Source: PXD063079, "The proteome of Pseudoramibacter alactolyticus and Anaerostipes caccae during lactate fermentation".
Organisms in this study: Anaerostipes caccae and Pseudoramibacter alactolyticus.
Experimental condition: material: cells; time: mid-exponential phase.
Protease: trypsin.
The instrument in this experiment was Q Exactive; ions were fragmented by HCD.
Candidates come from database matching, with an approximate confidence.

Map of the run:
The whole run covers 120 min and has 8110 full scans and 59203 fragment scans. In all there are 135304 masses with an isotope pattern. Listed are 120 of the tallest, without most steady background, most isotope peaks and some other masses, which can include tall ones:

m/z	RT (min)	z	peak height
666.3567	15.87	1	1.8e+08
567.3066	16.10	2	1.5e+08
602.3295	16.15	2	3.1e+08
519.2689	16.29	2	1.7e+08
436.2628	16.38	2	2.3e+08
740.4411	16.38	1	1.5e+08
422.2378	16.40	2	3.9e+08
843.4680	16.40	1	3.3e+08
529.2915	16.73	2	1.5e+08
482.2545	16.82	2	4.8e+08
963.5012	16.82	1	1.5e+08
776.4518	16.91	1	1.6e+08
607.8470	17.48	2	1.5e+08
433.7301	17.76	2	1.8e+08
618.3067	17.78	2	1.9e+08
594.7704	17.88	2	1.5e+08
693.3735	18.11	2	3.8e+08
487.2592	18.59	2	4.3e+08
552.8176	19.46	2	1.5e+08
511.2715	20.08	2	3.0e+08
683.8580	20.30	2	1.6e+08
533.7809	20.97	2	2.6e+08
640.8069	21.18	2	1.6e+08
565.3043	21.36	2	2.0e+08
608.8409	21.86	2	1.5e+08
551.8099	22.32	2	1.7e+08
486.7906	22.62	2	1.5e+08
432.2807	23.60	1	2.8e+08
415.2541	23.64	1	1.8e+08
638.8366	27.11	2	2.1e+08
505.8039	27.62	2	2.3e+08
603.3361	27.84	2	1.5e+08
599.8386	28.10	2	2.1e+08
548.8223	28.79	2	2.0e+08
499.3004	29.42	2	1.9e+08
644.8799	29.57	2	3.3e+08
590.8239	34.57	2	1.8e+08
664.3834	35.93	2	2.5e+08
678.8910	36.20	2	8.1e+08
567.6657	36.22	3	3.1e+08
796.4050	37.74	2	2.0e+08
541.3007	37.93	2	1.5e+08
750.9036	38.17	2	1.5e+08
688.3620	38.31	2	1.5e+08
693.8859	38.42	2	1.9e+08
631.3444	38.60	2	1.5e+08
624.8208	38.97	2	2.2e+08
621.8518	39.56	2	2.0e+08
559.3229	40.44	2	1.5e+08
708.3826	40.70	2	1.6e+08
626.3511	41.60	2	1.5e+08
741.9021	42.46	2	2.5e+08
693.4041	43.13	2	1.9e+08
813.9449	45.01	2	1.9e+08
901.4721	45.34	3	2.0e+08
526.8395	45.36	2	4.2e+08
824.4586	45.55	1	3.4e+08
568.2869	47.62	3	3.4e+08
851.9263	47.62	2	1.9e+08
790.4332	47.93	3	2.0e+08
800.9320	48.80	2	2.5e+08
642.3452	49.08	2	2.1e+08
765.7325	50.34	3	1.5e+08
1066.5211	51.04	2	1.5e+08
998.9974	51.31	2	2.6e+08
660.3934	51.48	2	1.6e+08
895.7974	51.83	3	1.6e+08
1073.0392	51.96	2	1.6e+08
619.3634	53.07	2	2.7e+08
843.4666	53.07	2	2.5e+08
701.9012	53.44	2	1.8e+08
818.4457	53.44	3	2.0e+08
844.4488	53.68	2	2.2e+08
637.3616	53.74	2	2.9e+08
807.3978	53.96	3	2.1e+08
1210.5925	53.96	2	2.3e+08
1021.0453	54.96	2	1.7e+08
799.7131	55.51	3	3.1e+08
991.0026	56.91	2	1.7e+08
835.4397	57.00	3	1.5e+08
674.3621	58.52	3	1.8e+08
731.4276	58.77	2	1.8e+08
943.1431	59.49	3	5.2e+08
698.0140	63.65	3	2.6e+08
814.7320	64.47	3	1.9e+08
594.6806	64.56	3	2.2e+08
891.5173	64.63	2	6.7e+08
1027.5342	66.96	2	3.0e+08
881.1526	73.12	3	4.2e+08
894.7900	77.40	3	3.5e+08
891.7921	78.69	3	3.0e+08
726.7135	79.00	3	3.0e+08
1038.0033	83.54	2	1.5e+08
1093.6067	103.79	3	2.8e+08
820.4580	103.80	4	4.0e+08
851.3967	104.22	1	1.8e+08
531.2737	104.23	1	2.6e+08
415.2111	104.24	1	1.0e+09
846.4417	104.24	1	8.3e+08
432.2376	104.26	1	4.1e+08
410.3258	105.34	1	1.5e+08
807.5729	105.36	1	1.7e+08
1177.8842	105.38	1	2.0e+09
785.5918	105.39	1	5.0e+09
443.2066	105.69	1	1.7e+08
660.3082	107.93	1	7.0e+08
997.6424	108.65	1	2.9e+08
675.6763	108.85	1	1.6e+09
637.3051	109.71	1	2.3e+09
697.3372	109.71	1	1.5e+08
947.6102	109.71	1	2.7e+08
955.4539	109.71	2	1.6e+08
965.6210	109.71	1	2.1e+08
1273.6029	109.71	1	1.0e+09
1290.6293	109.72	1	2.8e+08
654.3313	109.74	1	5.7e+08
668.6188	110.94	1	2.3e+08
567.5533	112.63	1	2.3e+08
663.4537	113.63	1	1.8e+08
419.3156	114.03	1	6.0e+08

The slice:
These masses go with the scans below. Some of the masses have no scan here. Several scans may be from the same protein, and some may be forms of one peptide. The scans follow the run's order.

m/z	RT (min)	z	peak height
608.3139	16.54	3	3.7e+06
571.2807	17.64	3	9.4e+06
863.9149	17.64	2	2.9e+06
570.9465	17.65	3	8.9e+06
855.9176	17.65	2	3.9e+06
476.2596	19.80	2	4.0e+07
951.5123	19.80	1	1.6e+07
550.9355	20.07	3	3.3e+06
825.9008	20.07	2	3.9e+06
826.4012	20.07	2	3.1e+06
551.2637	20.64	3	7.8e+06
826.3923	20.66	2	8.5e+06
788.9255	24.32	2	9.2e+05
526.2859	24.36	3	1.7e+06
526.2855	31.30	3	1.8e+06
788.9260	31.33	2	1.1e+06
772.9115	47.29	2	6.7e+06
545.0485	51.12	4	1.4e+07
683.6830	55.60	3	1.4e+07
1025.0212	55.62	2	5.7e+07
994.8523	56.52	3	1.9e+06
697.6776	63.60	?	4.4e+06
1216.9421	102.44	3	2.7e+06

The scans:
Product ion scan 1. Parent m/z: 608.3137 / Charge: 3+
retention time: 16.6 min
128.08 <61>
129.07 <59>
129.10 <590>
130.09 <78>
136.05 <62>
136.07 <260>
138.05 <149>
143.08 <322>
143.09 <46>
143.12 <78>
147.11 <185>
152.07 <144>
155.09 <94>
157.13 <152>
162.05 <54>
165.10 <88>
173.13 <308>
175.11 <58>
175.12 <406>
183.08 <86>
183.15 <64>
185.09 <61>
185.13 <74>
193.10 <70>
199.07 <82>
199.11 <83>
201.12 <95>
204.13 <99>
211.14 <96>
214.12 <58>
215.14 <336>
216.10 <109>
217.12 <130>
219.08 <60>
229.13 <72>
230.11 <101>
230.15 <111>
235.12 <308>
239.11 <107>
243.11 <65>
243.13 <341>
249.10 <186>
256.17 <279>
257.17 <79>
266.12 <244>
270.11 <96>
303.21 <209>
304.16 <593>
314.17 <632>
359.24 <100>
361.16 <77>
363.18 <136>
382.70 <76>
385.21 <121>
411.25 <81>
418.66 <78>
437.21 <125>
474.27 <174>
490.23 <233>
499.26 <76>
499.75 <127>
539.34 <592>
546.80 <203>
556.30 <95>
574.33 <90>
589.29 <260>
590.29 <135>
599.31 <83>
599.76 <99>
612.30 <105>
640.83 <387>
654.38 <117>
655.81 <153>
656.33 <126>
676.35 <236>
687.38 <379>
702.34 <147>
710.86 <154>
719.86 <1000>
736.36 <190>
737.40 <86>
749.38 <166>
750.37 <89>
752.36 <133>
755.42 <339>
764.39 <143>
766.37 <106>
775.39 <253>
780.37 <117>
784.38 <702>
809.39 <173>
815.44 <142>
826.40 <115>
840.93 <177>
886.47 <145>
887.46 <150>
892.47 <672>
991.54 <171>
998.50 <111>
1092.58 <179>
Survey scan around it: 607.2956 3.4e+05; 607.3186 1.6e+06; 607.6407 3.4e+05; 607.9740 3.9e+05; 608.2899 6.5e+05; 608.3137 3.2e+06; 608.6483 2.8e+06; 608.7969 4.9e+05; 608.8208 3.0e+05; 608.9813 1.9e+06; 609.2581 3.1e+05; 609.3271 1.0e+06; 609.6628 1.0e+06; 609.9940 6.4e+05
Top hit: AALESAGMTVHTDHVRK (prob. 99%)
Protein: LUD domain-containing protein (HMP0721_2472, E6MKD6)
Ion assignments:
ion	m/z
y1-H2O	129.10
y1-NH3	130.09
b2	143.08
y1	147.11
SAG internal	216.10
b3	256.17
y2	303.21
ALE internal	314.17
b4	385.21
y4	539.34
y9^2	546.80
y11^2	640.83
y5	654.38
y12^2	676.35
y13-H2O^2	710.86
y13^2	719.86
y6-H2O	737.40
y6	755.42
y14-H2O^2	775.39
y14^2	784.38
y15^2	840.93
y7	892.47
y8	991.54
y9	1092.58

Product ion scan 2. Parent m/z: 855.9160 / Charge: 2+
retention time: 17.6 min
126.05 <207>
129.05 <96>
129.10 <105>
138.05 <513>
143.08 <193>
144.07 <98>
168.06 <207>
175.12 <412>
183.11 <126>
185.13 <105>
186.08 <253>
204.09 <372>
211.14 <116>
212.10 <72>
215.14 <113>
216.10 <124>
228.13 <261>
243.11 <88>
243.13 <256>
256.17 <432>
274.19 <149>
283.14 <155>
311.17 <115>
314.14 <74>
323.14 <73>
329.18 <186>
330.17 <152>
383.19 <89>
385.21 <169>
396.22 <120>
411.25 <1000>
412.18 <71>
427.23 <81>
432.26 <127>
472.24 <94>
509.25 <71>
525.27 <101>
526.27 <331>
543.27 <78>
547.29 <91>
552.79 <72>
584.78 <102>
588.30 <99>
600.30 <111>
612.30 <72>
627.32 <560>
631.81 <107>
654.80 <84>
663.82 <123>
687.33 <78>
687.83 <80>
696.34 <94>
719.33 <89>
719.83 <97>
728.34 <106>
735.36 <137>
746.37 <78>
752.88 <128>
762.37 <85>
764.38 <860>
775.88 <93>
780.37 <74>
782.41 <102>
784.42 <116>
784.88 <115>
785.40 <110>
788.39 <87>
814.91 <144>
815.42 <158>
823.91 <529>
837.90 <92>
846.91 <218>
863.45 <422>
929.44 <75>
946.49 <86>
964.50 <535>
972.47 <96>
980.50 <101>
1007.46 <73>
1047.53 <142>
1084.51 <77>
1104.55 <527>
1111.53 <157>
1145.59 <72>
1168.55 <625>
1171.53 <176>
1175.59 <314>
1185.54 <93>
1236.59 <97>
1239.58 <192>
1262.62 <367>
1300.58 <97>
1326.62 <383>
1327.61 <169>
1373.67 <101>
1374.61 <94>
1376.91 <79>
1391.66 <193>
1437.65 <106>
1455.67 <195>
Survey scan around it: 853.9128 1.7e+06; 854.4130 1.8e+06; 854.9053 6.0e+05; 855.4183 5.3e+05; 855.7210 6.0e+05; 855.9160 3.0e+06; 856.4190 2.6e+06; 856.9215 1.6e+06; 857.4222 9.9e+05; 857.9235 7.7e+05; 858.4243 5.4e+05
Relative to scan 1, the neutral mass is about 112.10 Da lighter. Shared peaks include scan 1's b2, b3 and b4. Shifted by that mass, divided by the ion's charge: that scan's y11^2 to 584.78 (y10^2 here), y13^2 to 663.82 (y12^2 here), y14^2 to 728.34 (y13^2 here), y15^2 to 784.88 (y14^2 here).
Top hit: AALESAGM[+15.9949]TVHTDHVR (prob. 99%)
Protein: LUD domain-containing protein (HMP0721_2472, E6MKD6)
Ion assignments:
ion	m/z
b2	143.08
y1	175.12
AL internal	185.13
LE-CO internal	215.14
SAG internal	216.10
LE internal	243.13
b3	256.17
y2	274.19
LES internal	330.17
b4	385.21
y3	411.25
b5	472.24
y4-NH3	509.25
b6-H2O	525.27
y4	526.27
y10^2	584.78
b7	600.30
y5	627.32
y12-CH4SO^2	631.81
y12-H2O^2	654.80
y12^2	663.82
y13-CH4SO^2	696.34
b14^2	719.33
b14^2 M+1	719.83
y13^2	728.34
y6-H2O	746.37
y14-CH4SO^2	752.88
y6	764.38
y14-H2O^2	775.88
y14^2	784.88
parent-CH4SO^2	823.91
parent-H2O^2	846.91
y7	863.45
b10-H2O	929.44
y8-H2O	946.49
y8	964.50
y9-CH4SO	1047.53
b11	1084.51
y10-CH4SO	1104.55
y9	1111.53
y10	1168.55
y11-CH4SO	1175.59
b13-CH4SO	1236.59
y11	1239.58
y12-CH4SO	1262.62
b13	1300.58
y12	1326.62
y13-CH4SO	1391.66
b14	1437.65
y13	1455.67

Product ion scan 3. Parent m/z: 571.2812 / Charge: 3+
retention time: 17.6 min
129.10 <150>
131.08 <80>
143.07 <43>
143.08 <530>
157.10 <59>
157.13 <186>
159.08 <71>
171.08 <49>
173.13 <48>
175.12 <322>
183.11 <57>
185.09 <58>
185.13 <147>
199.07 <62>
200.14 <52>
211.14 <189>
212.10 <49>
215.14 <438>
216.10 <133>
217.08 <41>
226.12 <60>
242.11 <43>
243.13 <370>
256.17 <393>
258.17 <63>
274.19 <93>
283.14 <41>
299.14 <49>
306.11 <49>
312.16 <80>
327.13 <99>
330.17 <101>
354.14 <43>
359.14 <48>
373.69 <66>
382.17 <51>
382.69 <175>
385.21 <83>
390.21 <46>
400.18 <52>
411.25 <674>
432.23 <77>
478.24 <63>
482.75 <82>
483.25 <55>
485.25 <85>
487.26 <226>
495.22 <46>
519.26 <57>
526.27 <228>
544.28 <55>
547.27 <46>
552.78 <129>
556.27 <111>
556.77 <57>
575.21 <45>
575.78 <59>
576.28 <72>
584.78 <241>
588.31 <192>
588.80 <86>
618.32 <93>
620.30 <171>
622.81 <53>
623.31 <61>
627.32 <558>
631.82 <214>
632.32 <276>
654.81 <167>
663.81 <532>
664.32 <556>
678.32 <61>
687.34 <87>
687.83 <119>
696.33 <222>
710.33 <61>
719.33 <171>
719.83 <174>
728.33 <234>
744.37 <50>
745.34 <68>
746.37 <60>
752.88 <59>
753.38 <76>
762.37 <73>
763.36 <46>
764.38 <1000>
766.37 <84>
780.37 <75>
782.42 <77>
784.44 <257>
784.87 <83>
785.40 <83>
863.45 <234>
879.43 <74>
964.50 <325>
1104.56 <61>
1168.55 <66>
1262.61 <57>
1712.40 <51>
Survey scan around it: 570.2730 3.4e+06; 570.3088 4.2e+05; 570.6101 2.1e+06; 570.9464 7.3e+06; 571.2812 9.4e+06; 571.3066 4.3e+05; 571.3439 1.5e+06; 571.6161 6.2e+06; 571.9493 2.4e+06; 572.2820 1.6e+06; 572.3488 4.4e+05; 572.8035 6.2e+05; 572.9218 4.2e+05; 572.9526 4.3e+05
Top hit: AALESAGM[+15.9949]TVHTDHVR via the M+1 peak (prob. 99%)
Protein: LUD domain-containing protein (HMP0721_2472, E6MKD6)
Ion assignments:
ion	m/z
SA-CO internal	131.08
b2	143.08
AL-CO internal	157.13
SA internal	159.08
y1	175.12
AL internal	185.13
ES-H2O internal	199.07
LE-CO internal	215.14
SAG internal	216.10
ES internal	217.08
LE internal	243.13
b3	256.17
y2	274.19
GM[+15.9949]T internal	306.11
LES-H2O internal	312.16
LES internal	330.17
HTD internal	354.14
y6-H2O^2	373.69
y6^2	382.69
b4	385.21
y3	411.25
y7^2	432.23
y8^2	482.75
y4	526.27
y9-H2O^2	547.27
y10-CH4SO^2	552.78
y9^2	556.27
y10-H2O^2	575.78
y10-H2O^2 M+1	576.28
y10^2	584.78
y11^2	620.30
y5	627.32
y12-CH4SO^2	631.82
y12-CH4SO^2 M+1	632.32
y12-H2O^2	654.81
y12^2	663.81
y12^2 M+1	664.32
y13-CH4SO^2	696.33
b14-H2O^2	710.33
y13^2	728.33
y6-H2O	746.37
y14-CH4SO^2	752.88
y14-CH4SO^2 M+1	753.38
y6	764.38
y14^2	784.87
y7	863.45
y8	964.50
y10	1168.55

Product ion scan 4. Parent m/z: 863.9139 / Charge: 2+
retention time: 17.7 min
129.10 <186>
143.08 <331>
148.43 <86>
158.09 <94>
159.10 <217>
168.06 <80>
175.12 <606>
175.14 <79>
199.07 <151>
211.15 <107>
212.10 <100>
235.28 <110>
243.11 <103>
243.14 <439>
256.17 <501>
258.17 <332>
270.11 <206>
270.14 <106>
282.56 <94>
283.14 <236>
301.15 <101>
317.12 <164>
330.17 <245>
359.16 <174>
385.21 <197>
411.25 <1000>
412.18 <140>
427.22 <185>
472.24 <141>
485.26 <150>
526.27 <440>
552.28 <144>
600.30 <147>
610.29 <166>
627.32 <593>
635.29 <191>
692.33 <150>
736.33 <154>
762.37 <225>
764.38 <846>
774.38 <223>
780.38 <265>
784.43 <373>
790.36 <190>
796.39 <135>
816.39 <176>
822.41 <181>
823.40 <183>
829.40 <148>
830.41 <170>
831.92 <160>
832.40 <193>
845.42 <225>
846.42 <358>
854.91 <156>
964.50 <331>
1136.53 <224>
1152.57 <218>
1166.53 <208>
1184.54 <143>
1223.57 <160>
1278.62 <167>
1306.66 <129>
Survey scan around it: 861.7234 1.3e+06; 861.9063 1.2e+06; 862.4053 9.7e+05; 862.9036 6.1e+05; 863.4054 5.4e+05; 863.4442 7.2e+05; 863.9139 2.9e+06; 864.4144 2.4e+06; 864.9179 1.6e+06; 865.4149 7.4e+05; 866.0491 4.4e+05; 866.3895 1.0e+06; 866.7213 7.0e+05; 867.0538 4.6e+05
Top hit: AALESAGM[+15.9949]TVH[+15.9949]TDHVR (prob. 50%); else anything else (prob. 50%)
Protein: LUD domain-containing protein (HMP0721_2472, E6MKD6), if the peptide is right
Ion assignments:
ion	m/z
b2	143.08
y1-NH3	158.09
y1	175.12
b3	256.17
LES internal	330.17
b4	385.21
y3	411.25
b5	472.24
y4	526.27
b7	600.30
y5-NH3	610.29
y5	627.32
y13^2	736.33
y6-H2O	762.37
y6	780.38
parent-CH4SO^2	831.92
parent-H2O^2	854.91
y10-H2O	1166.53
y10	1184.54
y12-CH4SO	1278.62

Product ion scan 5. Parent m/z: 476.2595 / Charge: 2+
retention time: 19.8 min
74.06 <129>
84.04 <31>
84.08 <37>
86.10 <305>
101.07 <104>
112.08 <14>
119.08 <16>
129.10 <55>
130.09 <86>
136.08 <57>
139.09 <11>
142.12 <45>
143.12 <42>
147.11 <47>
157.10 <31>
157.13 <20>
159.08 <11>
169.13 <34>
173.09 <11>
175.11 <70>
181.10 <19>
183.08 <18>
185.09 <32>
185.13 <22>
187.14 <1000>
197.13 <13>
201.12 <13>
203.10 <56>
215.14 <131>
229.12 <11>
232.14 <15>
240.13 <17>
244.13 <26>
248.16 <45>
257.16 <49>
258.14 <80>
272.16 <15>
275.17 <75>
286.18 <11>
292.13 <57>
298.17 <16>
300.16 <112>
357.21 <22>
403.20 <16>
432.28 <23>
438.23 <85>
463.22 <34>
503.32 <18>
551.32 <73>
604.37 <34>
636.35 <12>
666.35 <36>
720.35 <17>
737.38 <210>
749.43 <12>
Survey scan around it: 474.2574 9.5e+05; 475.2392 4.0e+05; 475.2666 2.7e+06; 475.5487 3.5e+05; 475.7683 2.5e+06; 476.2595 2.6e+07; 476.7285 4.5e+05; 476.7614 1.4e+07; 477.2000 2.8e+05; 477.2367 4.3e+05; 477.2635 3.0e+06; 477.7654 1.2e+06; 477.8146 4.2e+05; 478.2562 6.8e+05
Top hit: TIADIYQK (prob. 99%)
Protein: LUD domain-containing protein (HMP0721_2472, E6MKD6)
Ion assignments:
ion	m/z
a1	74.06
imm(Q-NH3)	84.04
imm(K-NH3)	84.08
imm(L/I)	86.10
imm(Q)	101.07
y1-H2O	129.10
y1-NH3	130.09
imm(Y)	136.08
y1	147.11
IA-CO internal	157.13
IA internal	185.13
a2	187.14
b2-H2O	197.13
DI-CO internal	201.12
b2	215.14
DI internal	229.12
y2-H2O	257.16
y2-NH3	258.14
y2	275.17
b3	286.18
YQ internal	292.13
IAD internal	300.16
y3	438.23
ADIY internal	463.22
y4	551.32
y5	666.35
y6-NH3	720.35
y6	737.38

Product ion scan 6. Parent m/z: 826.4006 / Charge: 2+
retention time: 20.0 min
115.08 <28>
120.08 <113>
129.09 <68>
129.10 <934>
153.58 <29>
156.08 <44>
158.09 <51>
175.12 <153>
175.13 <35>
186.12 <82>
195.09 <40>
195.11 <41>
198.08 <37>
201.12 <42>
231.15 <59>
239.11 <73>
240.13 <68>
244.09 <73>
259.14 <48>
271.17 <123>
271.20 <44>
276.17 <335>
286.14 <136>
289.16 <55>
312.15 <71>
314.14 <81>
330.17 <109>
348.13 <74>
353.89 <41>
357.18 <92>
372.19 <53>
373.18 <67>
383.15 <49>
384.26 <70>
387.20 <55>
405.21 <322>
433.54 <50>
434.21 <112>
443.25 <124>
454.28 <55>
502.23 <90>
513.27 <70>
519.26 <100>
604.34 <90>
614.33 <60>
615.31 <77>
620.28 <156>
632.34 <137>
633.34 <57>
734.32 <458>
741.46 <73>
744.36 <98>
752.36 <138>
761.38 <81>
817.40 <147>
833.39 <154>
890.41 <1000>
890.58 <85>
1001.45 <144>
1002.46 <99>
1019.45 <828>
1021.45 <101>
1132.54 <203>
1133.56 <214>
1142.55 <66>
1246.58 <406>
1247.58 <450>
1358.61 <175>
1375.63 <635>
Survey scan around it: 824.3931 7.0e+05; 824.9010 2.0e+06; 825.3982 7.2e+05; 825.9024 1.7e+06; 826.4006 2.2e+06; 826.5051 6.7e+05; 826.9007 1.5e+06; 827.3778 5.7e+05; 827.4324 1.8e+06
Top hit: FKENLEGVNGEC[+57.0215]VR via the M+1 peak (prob. 99%)
Protein: LUD domain-containing protein (HMP0721_2472, E6MKD6)
Ion assignments:
ion	m/z
imm(F)	120.08
y1-NH3	158.09
y1	175.12
EN internal	244.09
b2-NH3	259.14
b2	276.17
EGV internal	286.14
ENL internal	357.18
b3-H2O	387.20
b3	405.21
y3	434.21
b4-NH3	502.23
b4	519.26
b5-H2O	614.33
b5-NH3	615.31
y5	620.28
b5	632.34
y6	734.32
b6-NH3	744.36
y13^2	752.36
b6	761.38
y7	833.39
y8	890.41
y9-H2O	1001.45
y9	1019.45
y10	1132.54
y11	1246.58
y11 M+1	1247.58
y12-NH3	1358.61
y12	1375.63

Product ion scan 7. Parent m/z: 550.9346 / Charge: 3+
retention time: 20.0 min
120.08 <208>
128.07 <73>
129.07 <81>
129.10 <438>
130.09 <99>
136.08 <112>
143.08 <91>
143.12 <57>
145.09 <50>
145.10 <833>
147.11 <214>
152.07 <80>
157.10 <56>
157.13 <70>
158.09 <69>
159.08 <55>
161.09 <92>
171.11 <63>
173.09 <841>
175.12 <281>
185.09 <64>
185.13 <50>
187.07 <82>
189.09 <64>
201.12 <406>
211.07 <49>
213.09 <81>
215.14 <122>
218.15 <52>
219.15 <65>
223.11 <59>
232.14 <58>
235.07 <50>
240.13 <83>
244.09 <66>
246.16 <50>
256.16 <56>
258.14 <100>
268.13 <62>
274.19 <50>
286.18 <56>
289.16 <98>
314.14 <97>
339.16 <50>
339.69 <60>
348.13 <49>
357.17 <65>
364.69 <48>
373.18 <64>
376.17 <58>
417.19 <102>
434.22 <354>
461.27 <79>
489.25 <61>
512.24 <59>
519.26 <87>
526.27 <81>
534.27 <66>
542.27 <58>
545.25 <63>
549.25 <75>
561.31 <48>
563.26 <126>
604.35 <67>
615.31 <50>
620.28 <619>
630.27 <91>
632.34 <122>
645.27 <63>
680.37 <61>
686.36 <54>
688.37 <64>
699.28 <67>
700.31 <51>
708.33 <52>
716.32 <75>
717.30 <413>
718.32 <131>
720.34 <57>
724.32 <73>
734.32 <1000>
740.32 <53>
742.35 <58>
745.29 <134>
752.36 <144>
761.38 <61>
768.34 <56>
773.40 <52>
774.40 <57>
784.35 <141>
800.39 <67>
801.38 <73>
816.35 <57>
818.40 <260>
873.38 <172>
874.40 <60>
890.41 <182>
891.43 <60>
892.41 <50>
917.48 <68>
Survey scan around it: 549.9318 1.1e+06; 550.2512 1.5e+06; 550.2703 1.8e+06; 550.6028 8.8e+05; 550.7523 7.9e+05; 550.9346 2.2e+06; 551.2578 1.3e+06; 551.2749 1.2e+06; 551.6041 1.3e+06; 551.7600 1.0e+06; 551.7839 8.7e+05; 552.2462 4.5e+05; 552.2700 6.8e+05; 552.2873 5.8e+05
Top hit: FKENLEGVNGEC[+57.0215]VR (prob. 99%)
Protein: LUD domain-containing protein (HMP0721_2472, E6MKD6)
Ion assignments:
ion	m/z
imm(F)	120.08
y1-NH3	158.09
y1	175.12
y2	274.19
ENL-H2O internal	339.16
ENL internal	357.17
y7^2	417.19
y3	434.22
b4	519.26
parent-NH3^3	545.25
y4	563.26
a5	604.35
b5-NH3	615.31
y5	620.28
b5	632.34
y6-H2O	716.32
y6-NH3	717.30
y6	734.32
y13^2	752.36
b6	761.38
b7-H2O	800.39
b7-NH3	801.38
y7-NH3	816.35
b7	818.40
y8-NH3	873.38
y8	890.41
b8	917.48

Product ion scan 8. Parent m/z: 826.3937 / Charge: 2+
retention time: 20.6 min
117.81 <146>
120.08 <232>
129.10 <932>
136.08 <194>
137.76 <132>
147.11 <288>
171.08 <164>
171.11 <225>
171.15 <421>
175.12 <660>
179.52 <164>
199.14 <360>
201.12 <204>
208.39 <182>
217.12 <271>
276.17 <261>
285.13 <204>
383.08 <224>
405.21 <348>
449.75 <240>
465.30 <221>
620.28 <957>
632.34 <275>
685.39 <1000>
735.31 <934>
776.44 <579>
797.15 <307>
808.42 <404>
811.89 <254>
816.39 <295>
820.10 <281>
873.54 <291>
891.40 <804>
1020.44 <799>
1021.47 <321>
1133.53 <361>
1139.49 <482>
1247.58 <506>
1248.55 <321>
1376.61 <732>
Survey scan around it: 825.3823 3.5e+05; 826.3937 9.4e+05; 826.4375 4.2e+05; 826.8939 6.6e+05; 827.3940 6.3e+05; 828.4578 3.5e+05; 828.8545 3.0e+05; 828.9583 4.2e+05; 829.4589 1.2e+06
Relative to scan 7, this peptide measures about 0.99 Da heavier. Shared peaks include scan 7's b5, y1 and y5. Shifted by that mass: scan 7's y6 to 735.31, y8 to 891.40.
Top hit: FKENLEGVN[+0.9840]GEC[+57.0215]VR (prob. 99%)
Protein: LUD domain-containing protein (HMP0721_2472, E6MKD6)
Ion assignments:
ion	m/z
imm(F)	120.08
y1	175.12
b2	276.17
b3	405.21
y5	620.28
b5	632.34
y6	735.31
y8	891.40
y9	1020.44
y10	1133.53
y11	1247.58
y12	1376.61

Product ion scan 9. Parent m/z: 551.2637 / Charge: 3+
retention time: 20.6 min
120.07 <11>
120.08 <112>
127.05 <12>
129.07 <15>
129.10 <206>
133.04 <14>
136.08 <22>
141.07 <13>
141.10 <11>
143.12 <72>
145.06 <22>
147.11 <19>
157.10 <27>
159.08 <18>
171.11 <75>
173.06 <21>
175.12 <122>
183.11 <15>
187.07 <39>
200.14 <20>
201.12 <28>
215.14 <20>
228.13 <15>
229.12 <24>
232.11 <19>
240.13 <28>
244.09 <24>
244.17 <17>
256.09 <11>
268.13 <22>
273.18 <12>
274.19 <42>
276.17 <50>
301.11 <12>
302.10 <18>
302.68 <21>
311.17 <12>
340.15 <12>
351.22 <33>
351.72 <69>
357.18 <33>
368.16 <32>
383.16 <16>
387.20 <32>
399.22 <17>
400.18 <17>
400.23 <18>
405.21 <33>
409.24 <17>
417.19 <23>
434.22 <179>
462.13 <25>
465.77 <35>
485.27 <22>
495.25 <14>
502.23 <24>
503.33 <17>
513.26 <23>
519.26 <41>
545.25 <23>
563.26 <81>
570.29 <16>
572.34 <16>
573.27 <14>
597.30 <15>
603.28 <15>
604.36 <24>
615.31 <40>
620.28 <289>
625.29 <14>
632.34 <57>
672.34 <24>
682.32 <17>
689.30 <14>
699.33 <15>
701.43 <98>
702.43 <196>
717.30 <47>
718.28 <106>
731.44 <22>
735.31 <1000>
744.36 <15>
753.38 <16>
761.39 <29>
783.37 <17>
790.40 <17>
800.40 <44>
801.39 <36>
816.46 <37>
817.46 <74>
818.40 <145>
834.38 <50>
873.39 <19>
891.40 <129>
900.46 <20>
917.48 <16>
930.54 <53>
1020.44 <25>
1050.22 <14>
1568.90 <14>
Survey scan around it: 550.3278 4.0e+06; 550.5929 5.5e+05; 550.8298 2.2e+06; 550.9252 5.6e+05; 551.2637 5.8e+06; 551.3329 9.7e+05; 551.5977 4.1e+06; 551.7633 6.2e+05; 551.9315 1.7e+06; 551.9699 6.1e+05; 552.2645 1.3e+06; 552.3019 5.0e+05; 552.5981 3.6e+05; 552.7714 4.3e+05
Same neutral mass as scan 8, at another charge and at about the same time. The peaks in common include that scan's b2, b3, b5, y1, y5, y6, y8 and y9.
Top hit: FKENLEGVN[+0.9840]GEC[+57.0215]VR (prob. 98%)
Protein: LUD domain-containing protein (HMP0721_2472, E6MKD6)
Ion assignments:
ion	m/z
imm(F)	120.08
GV-CO internal	129.10
imm(C(cam))	133.04
N[+0.9840]G-CO internal	145.06
GV internal	157.10
EG-CO internal	159.08
N[+0.9840]G internal	173.06
y1	175.12
EG internal	187.07
NL-CO internal	200.14
NL internal	228.13
EN internal	244.09
y2	274.19
b2	276.17
N[+0.9840]GE internal	302.10
ENL internal	357.18
y6^2	368.16
b3-H2O	387.20
LEGV internal	399.22
b3	405.21
y3-NH3	417.19
y3	434.22
N[+0.9840]GEC[+57.0215] internal	462.13
KENL internal	485.27
b4-NH3	502.23
b4	519.26
y4-H2O	545.25
y4	563.26
b5-NH3	615.31
y5	620.28
b5	632.34
y6-H2O	717.30
y6-NH3	718.28
y6	735.31
b6	761.39
a7	790.40
b7-H2O	800.40
b7	818.40
y7	834.38
y8-H2O	873.39
y8	891.40
b8	917.48
y9	1020.44

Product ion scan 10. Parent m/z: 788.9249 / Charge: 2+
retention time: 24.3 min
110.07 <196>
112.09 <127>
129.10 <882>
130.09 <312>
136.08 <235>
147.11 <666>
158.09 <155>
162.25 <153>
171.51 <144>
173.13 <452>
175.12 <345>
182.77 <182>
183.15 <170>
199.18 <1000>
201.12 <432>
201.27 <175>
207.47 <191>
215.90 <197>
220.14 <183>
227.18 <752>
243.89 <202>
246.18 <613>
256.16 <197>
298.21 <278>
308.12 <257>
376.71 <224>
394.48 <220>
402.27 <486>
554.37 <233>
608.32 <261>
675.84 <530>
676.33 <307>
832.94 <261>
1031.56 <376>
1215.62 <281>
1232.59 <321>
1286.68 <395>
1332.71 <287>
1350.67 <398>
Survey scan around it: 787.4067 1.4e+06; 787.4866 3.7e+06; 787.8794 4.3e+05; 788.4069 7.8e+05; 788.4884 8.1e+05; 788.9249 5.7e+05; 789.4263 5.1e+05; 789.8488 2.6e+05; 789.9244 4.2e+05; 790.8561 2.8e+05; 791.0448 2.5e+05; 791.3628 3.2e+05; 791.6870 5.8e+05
Top hit: IIATM[+15.9949]SEHYIGVVK (prob. 99%)
Protein: LUD domain-containing protein (HMP0721_2472, E6MKD6)
Ion assignments:
ion	m/z
imm(H)	110.07
y1-H2O	129.10
y1-NH3	130.09
imm(Y)	136.08
y1	147.11
a2	199.18
b2	227.18
y2	246.18
b3	298.21
y4	402.27
y12^2	675.84
y9	1031.56
b11	1232.59
y12-CH4SO	1286.68
y12	1350.67

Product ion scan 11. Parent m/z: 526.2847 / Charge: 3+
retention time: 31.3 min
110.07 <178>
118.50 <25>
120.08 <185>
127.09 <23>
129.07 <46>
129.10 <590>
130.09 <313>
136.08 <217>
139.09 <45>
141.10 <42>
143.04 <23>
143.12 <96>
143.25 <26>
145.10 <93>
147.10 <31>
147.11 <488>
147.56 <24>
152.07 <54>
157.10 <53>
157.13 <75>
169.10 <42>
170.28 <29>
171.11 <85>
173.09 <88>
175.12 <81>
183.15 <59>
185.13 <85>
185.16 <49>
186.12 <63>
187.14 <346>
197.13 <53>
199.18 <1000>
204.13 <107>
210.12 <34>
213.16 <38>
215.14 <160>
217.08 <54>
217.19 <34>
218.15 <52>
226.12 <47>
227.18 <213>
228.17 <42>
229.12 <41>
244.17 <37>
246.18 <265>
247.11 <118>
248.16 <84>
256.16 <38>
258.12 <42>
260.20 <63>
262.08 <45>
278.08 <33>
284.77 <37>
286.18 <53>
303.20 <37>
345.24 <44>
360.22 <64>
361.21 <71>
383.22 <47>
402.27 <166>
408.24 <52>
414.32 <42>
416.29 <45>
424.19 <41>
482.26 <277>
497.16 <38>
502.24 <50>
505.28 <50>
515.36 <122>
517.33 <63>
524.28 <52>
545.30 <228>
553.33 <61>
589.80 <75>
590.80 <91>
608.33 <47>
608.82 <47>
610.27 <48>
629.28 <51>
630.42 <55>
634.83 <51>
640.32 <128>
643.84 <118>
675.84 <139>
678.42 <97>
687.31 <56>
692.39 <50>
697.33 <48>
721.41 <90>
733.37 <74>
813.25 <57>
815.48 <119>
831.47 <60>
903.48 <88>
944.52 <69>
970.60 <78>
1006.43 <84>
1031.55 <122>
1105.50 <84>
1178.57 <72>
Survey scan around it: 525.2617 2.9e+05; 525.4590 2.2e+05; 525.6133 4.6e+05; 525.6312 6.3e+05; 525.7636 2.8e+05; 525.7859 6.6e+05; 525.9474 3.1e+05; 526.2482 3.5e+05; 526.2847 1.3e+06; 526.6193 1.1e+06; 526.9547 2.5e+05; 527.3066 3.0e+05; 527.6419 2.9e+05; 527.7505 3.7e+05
The same neutral mass as scan 10, in a different charge state, but 7 min later. The peaks in common include that scan's b2, y1, y2, y4, y9 and y12^2.
Top hit: IIATM[+15.9949]SEHYIGVVK (prob. 99%)
Protein: LUD domain-containing protein (HMP0721_2472, E6MKD6)
Ion assignments:
ion	m/z
imm(H)	110.07
y1-H2O	129.10
y1-NH3	130.09
imm(Y)	136.08
y1	147.11
a2	199.18
b2	227.18
y2-H2O	228.17
y2	246.18
GVV internal	256.16
IAT internal	286.18
y3	345.24
y4	402.27
y7^2	408.24
y5	515.36
y10^2	589.80
y11^2	640.32
y12-CH4SO^2	643.84
y12^2	675.84
y6	678.42
y7	815.48
y8	944.52
y9	1031.55

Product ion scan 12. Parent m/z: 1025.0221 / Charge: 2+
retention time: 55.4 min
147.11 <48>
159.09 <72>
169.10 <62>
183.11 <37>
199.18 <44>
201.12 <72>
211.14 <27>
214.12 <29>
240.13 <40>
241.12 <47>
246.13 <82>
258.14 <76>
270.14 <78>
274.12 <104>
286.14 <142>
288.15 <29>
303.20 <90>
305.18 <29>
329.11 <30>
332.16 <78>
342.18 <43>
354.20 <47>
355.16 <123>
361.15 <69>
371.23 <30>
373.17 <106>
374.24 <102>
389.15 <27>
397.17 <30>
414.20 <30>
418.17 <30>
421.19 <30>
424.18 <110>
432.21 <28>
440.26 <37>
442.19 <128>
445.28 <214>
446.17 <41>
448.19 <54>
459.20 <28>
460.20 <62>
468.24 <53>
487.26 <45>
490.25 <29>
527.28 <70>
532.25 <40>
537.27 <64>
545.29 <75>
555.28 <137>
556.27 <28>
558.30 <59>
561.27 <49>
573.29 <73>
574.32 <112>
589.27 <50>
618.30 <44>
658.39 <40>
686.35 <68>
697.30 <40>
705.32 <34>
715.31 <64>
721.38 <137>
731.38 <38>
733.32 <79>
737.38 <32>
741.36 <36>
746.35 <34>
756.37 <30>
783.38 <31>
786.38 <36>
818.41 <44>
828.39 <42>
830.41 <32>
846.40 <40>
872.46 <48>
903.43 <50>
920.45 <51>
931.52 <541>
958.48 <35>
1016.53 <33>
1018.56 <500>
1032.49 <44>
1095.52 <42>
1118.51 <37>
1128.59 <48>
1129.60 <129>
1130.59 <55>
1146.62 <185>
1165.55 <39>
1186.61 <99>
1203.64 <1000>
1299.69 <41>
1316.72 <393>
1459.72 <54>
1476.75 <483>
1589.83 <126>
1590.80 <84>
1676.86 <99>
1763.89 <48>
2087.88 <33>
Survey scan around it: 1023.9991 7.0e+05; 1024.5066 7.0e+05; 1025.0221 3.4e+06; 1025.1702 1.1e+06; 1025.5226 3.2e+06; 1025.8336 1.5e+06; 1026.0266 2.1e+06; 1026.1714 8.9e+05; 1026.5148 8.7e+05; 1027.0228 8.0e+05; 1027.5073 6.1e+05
Top hit: DGISSLC[+57.0215]LGQSPLFEAAGVK (prob. 99%)
Protein: LUD domain-containing protein (HMP0721_2472, E6MKD6)
Ion assignments:
ion	m/z
y1	147.11
IS-H2O internal	183.11
IS internal	201.12
PL internal	211.14
LC[+57.0215]-CO internal	246.13
a3	258.14
ISS-H2O internal	270.14
LC[+57.0215] internal	274.12
b3	286.14
ISS internal	288.15
y3	303.20
b4-H2O	355.16
SLC[+57.0215] internal	361.15
b4	373.17
y4	374.24
b5-H2O	442.19
y5	445.28
SSLC[+57.0215] internal	448.19
C[+57.0215]LGQ internal	459.20
b5	460.20
PLFE internal	487.26
a6	545.29
b6-H2O	555.28
b6	573.29
y6	574.32
a7	705.32
b7-H2O	715.31
y7	721.38
b7	733.32
a8	818.41
b8-H2O	828.39
b8	846.40
y9	931.52
y10	1018.56
b11	1118.51
y11	1146.62
y12-NH3	1186.61
y12	1203.64
y13-NH3	1299.69
y13	1316.72
y14-NH3	1459.72
y14	1476.75
y15	1589.83
y16	1676.86
y17	1763.89

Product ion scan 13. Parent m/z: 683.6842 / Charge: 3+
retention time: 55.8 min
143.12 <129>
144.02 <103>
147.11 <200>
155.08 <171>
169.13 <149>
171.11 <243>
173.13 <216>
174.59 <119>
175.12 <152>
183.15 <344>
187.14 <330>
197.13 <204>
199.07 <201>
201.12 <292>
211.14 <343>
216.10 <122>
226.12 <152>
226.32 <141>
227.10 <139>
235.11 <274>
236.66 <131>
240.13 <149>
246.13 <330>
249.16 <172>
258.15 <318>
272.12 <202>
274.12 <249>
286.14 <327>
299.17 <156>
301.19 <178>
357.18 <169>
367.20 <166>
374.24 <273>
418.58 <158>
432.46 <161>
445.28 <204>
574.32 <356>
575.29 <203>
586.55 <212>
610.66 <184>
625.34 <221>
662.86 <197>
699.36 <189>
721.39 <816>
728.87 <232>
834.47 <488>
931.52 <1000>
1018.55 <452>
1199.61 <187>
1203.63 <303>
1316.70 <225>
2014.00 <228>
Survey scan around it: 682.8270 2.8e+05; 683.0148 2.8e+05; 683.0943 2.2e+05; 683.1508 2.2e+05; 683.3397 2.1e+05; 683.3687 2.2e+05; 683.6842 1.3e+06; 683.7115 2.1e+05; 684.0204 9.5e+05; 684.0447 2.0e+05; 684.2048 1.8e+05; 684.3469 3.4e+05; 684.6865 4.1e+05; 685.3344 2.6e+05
Same neutral mass as scan 12, at another charge and at about the same time. Shared peaks include that scan's y1, y4, y5, y6, y7, y9, y10 and y12.
Top hit: DGISSLC[+57.0215]LGQSPLFEAAGVK (prob. 99%)
Protein: LUD domain-containing protein (HMP0721_2472, E6MKD6)
Ion assignments:
ion	m/z
y1	147.11
a3	258.15
EAA internal	272.12
b3	286.14
LGQ internal	299.17
y4	374.24
y5	445.28
y6	574.32
y7	721.39
y8	834.47
y9	931.52
y10	1018.55
y12	1203.63

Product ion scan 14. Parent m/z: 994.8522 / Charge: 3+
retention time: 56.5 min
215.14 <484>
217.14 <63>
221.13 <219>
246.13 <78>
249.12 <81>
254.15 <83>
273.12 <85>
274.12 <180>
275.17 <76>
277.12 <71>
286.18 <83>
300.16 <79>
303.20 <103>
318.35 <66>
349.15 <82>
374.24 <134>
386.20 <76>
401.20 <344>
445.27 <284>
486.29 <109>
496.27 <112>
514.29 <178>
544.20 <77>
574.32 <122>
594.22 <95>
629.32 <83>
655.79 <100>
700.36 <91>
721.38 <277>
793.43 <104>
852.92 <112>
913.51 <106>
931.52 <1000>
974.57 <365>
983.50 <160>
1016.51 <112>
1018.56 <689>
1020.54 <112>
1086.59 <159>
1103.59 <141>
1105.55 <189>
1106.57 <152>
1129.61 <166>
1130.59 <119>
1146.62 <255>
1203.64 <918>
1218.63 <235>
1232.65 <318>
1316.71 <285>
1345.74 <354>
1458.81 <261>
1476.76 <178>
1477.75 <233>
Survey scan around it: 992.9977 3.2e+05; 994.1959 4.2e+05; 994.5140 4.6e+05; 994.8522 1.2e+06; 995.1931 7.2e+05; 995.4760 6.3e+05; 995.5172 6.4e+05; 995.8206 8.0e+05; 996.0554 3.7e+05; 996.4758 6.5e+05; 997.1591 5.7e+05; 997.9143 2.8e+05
Top hit: TIADIYQKDGISSLC[+57.0215]LGQSPLFEAAGVK via the M+1 peak (prob. 99%)
Protein: LUD domain-containing protein (HMP0721_2472, E6MKD6)
Ion assignments:
ion	m/z
b2	215.14
LC[+57.0215]-CO internal	246.13
FE-CO internal	249.12
GQS internal	273.12
LC[+57.0215] internal	274.12
FE internal	277.12
b3	286.18
IAD internal	300.16
y3	303.20
y4	374.24
b4	401.20
y5	445.27
a5	486.29
b5-H2O	496.27
b5	514.29
y6	574.32
y7	721.38
y9-H2O	913.51
y9	931.52
y20-NH3^2	1016.51
y10	1018.56
b10	1105.55
y11-NH3	1129.61
y11	1146.62
y12	1203.64
b11	1218.63
y13	1316.71
y14	1476.76
y14 M+1	1477.75

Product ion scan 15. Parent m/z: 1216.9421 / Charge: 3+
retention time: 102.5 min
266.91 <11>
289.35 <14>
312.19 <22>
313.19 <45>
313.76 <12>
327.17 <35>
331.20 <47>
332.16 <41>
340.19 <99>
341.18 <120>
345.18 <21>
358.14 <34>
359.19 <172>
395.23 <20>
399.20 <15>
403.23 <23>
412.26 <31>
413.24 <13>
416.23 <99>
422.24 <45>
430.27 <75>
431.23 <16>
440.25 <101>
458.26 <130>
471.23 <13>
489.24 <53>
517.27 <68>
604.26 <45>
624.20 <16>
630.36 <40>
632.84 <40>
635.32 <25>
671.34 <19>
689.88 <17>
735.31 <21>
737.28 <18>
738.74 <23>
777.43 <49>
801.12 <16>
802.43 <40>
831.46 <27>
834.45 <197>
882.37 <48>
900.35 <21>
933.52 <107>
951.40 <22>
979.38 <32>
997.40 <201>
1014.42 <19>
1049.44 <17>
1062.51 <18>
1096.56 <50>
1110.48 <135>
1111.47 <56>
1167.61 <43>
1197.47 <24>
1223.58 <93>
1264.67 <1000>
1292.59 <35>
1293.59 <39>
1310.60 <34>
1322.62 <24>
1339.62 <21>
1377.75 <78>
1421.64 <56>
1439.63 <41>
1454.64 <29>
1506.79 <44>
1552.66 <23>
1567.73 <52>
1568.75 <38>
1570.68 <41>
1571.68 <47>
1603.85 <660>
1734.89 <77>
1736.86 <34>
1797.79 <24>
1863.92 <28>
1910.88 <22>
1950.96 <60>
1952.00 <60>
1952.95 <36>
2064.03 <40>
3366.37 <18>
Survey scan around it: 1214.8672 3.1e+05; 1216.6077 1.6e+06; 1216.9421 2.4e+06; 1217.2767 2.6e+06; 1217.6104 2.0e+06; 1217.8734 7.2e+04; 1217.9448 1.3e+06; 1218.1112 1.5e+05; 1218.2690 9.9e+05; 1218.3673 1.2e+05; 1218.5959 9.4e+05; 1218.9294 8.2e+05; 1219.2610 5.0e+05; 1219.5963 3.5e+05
Top hit: GSTIVPLYDDM[+15.9949]FDILSEMPELPAYVGFITGPSR via the M+2 peak (prob. 80%); else GSTIVPLYDDMFDILSEM[+15.9949]PELPAYVGFITGPSR via the M+2 peak (prob. 10%)
Protein: LUD domain-containing protein (HMP0721_2472, E6MKD6)
Ion assignments for the first candidate:
ion	m/z
a4	331.20
PAY internal	332.16
PEL internal	340.19
b4-H2O	341.18
EMP internal	358.14
b4	359.19
y4-NH3	399.20
y4	416.23
a5	430.27
PAYV internal	431.23
b5-H2O	440.25
b5	458.26
MPEL internal	471.23
PLYD internal	489.24
y5	517.27
PLYDD internal	604.26
y6	630.36
y12^2	632.84
PAYVGF internal	635.32
PELPAY internal	671.34
y7	777.43
y15^2	802.43
b8	831.46
y8	834.45
y9	933.52
y10	1096.56
y11	1167.61
y12	1264.67
y13	1377.75
y14	1506.79
y15	1603.85
y16	1734.89
y17	1863.92
y18	1950.96
y19	2064.03

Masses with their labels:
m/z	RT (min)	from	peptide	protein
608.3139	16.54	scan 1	AALESAGMTVHTDHVRK	LUD domain-containing protein (E6MKD6)
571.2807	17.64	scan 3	AALESAGM[+15.9949]TVHTDHVR via the M+1 peak	LUD domain-containing protein (E6MKD6)
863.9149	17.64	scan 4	AALESAGM[+15.9949]TVH[+15.9949]TDHVR (only a guess)	LUD domain-containing protein (E6MKD6), if the peptide is right
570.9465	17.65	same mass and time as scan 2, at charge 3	AALESAGM[+15.9949]TVHTDHVR	LUD domain-containing protein (E6MKD6)
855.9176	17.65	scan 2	AALESAGM[+15.9949]TVHTDHVR	LUD domain-containing protein (E6MKD6)
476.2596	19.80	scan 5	TIADIYQK	LUD domain-containing protein (E6MKD6)
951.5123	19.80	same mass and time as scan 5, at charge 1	TIADIYQK	LUD domain-containing protein (E6MKD6)
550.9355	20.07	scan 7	FKENLEGVNGEC[+57.0215]VR	LUD domain-containing protein (E6MKD6)
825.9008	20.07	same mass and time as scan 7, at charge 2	FKENLEGVNGEC[+57.0215]VR	LUD domain-containing protein (E6MKD6)
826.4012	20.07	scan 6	FKENLEGVNGEC[+57.0215]VR via the M+1 peak	LUD domain-containing protein (E6MKD6)
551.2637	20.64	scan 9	FKENLEGVN[+0.9840]GEC[+57.0215]VR	LUD domain-containing protein (E6MKD6)
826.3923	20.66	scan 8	FKENLEGVN[+0.9840]GEC[+57.0215]VR	LUD domain-containing protein (E6MKD6)
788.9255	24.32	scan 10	IIATM[+15.9949]SEHYIGVVK	LUD domain-containing protein (E6MKD6)
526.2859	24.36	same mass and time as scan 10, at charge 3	IIATM[+15.9949]SEHYIGVVK	LUD domain-containing protein (E6MKD6)
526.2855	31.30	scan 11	IIATM[+15.9949]SEHYIGVVK	LUD domain-containing protein (E6MKD6)
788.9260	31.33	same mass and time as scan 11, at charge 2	IIATM[+15.9949]SEHYIGVVK	LUD domain-containing protein (E6MKD6)
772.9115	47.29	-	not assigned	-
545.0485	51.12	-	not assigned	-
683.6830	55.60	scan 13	DGISSLC[+57.0215]LGQSPLFEAAGVK	LUD domain-containing protein (E6MKD6)
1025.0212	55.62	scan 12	DGISSLC[+57.0215]LGQSPLFEAAGVK	LUD domain-containing protein (E6MKD6)
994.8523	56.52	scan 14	TIADIYQKDGISSLC[+57.0215]LGQSPLFEAAGVK via the M+1 peak	LUD domain-containing protein (E6MKD6)
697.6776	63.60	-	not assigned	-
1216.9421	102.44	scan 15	GSTIVPLYDDM[+15.9949]FDILSEMPELPAYVGFITGPSR via the M+2 peak (site uncertain)	LUD domain-containing protein (E6MKD6)

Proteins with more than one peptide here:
- Scans 1, 2, 3, 5, 6, 7, 8, 9, 10, 11, 12, 13, 14 and 15: 8 peptides of LUD domain-containing protein (HMP0721_2472, E6MKD6). These scans cover residues 10-23, 32-76 and 109-155 of its 181 residues. Scan 4 may belong here too.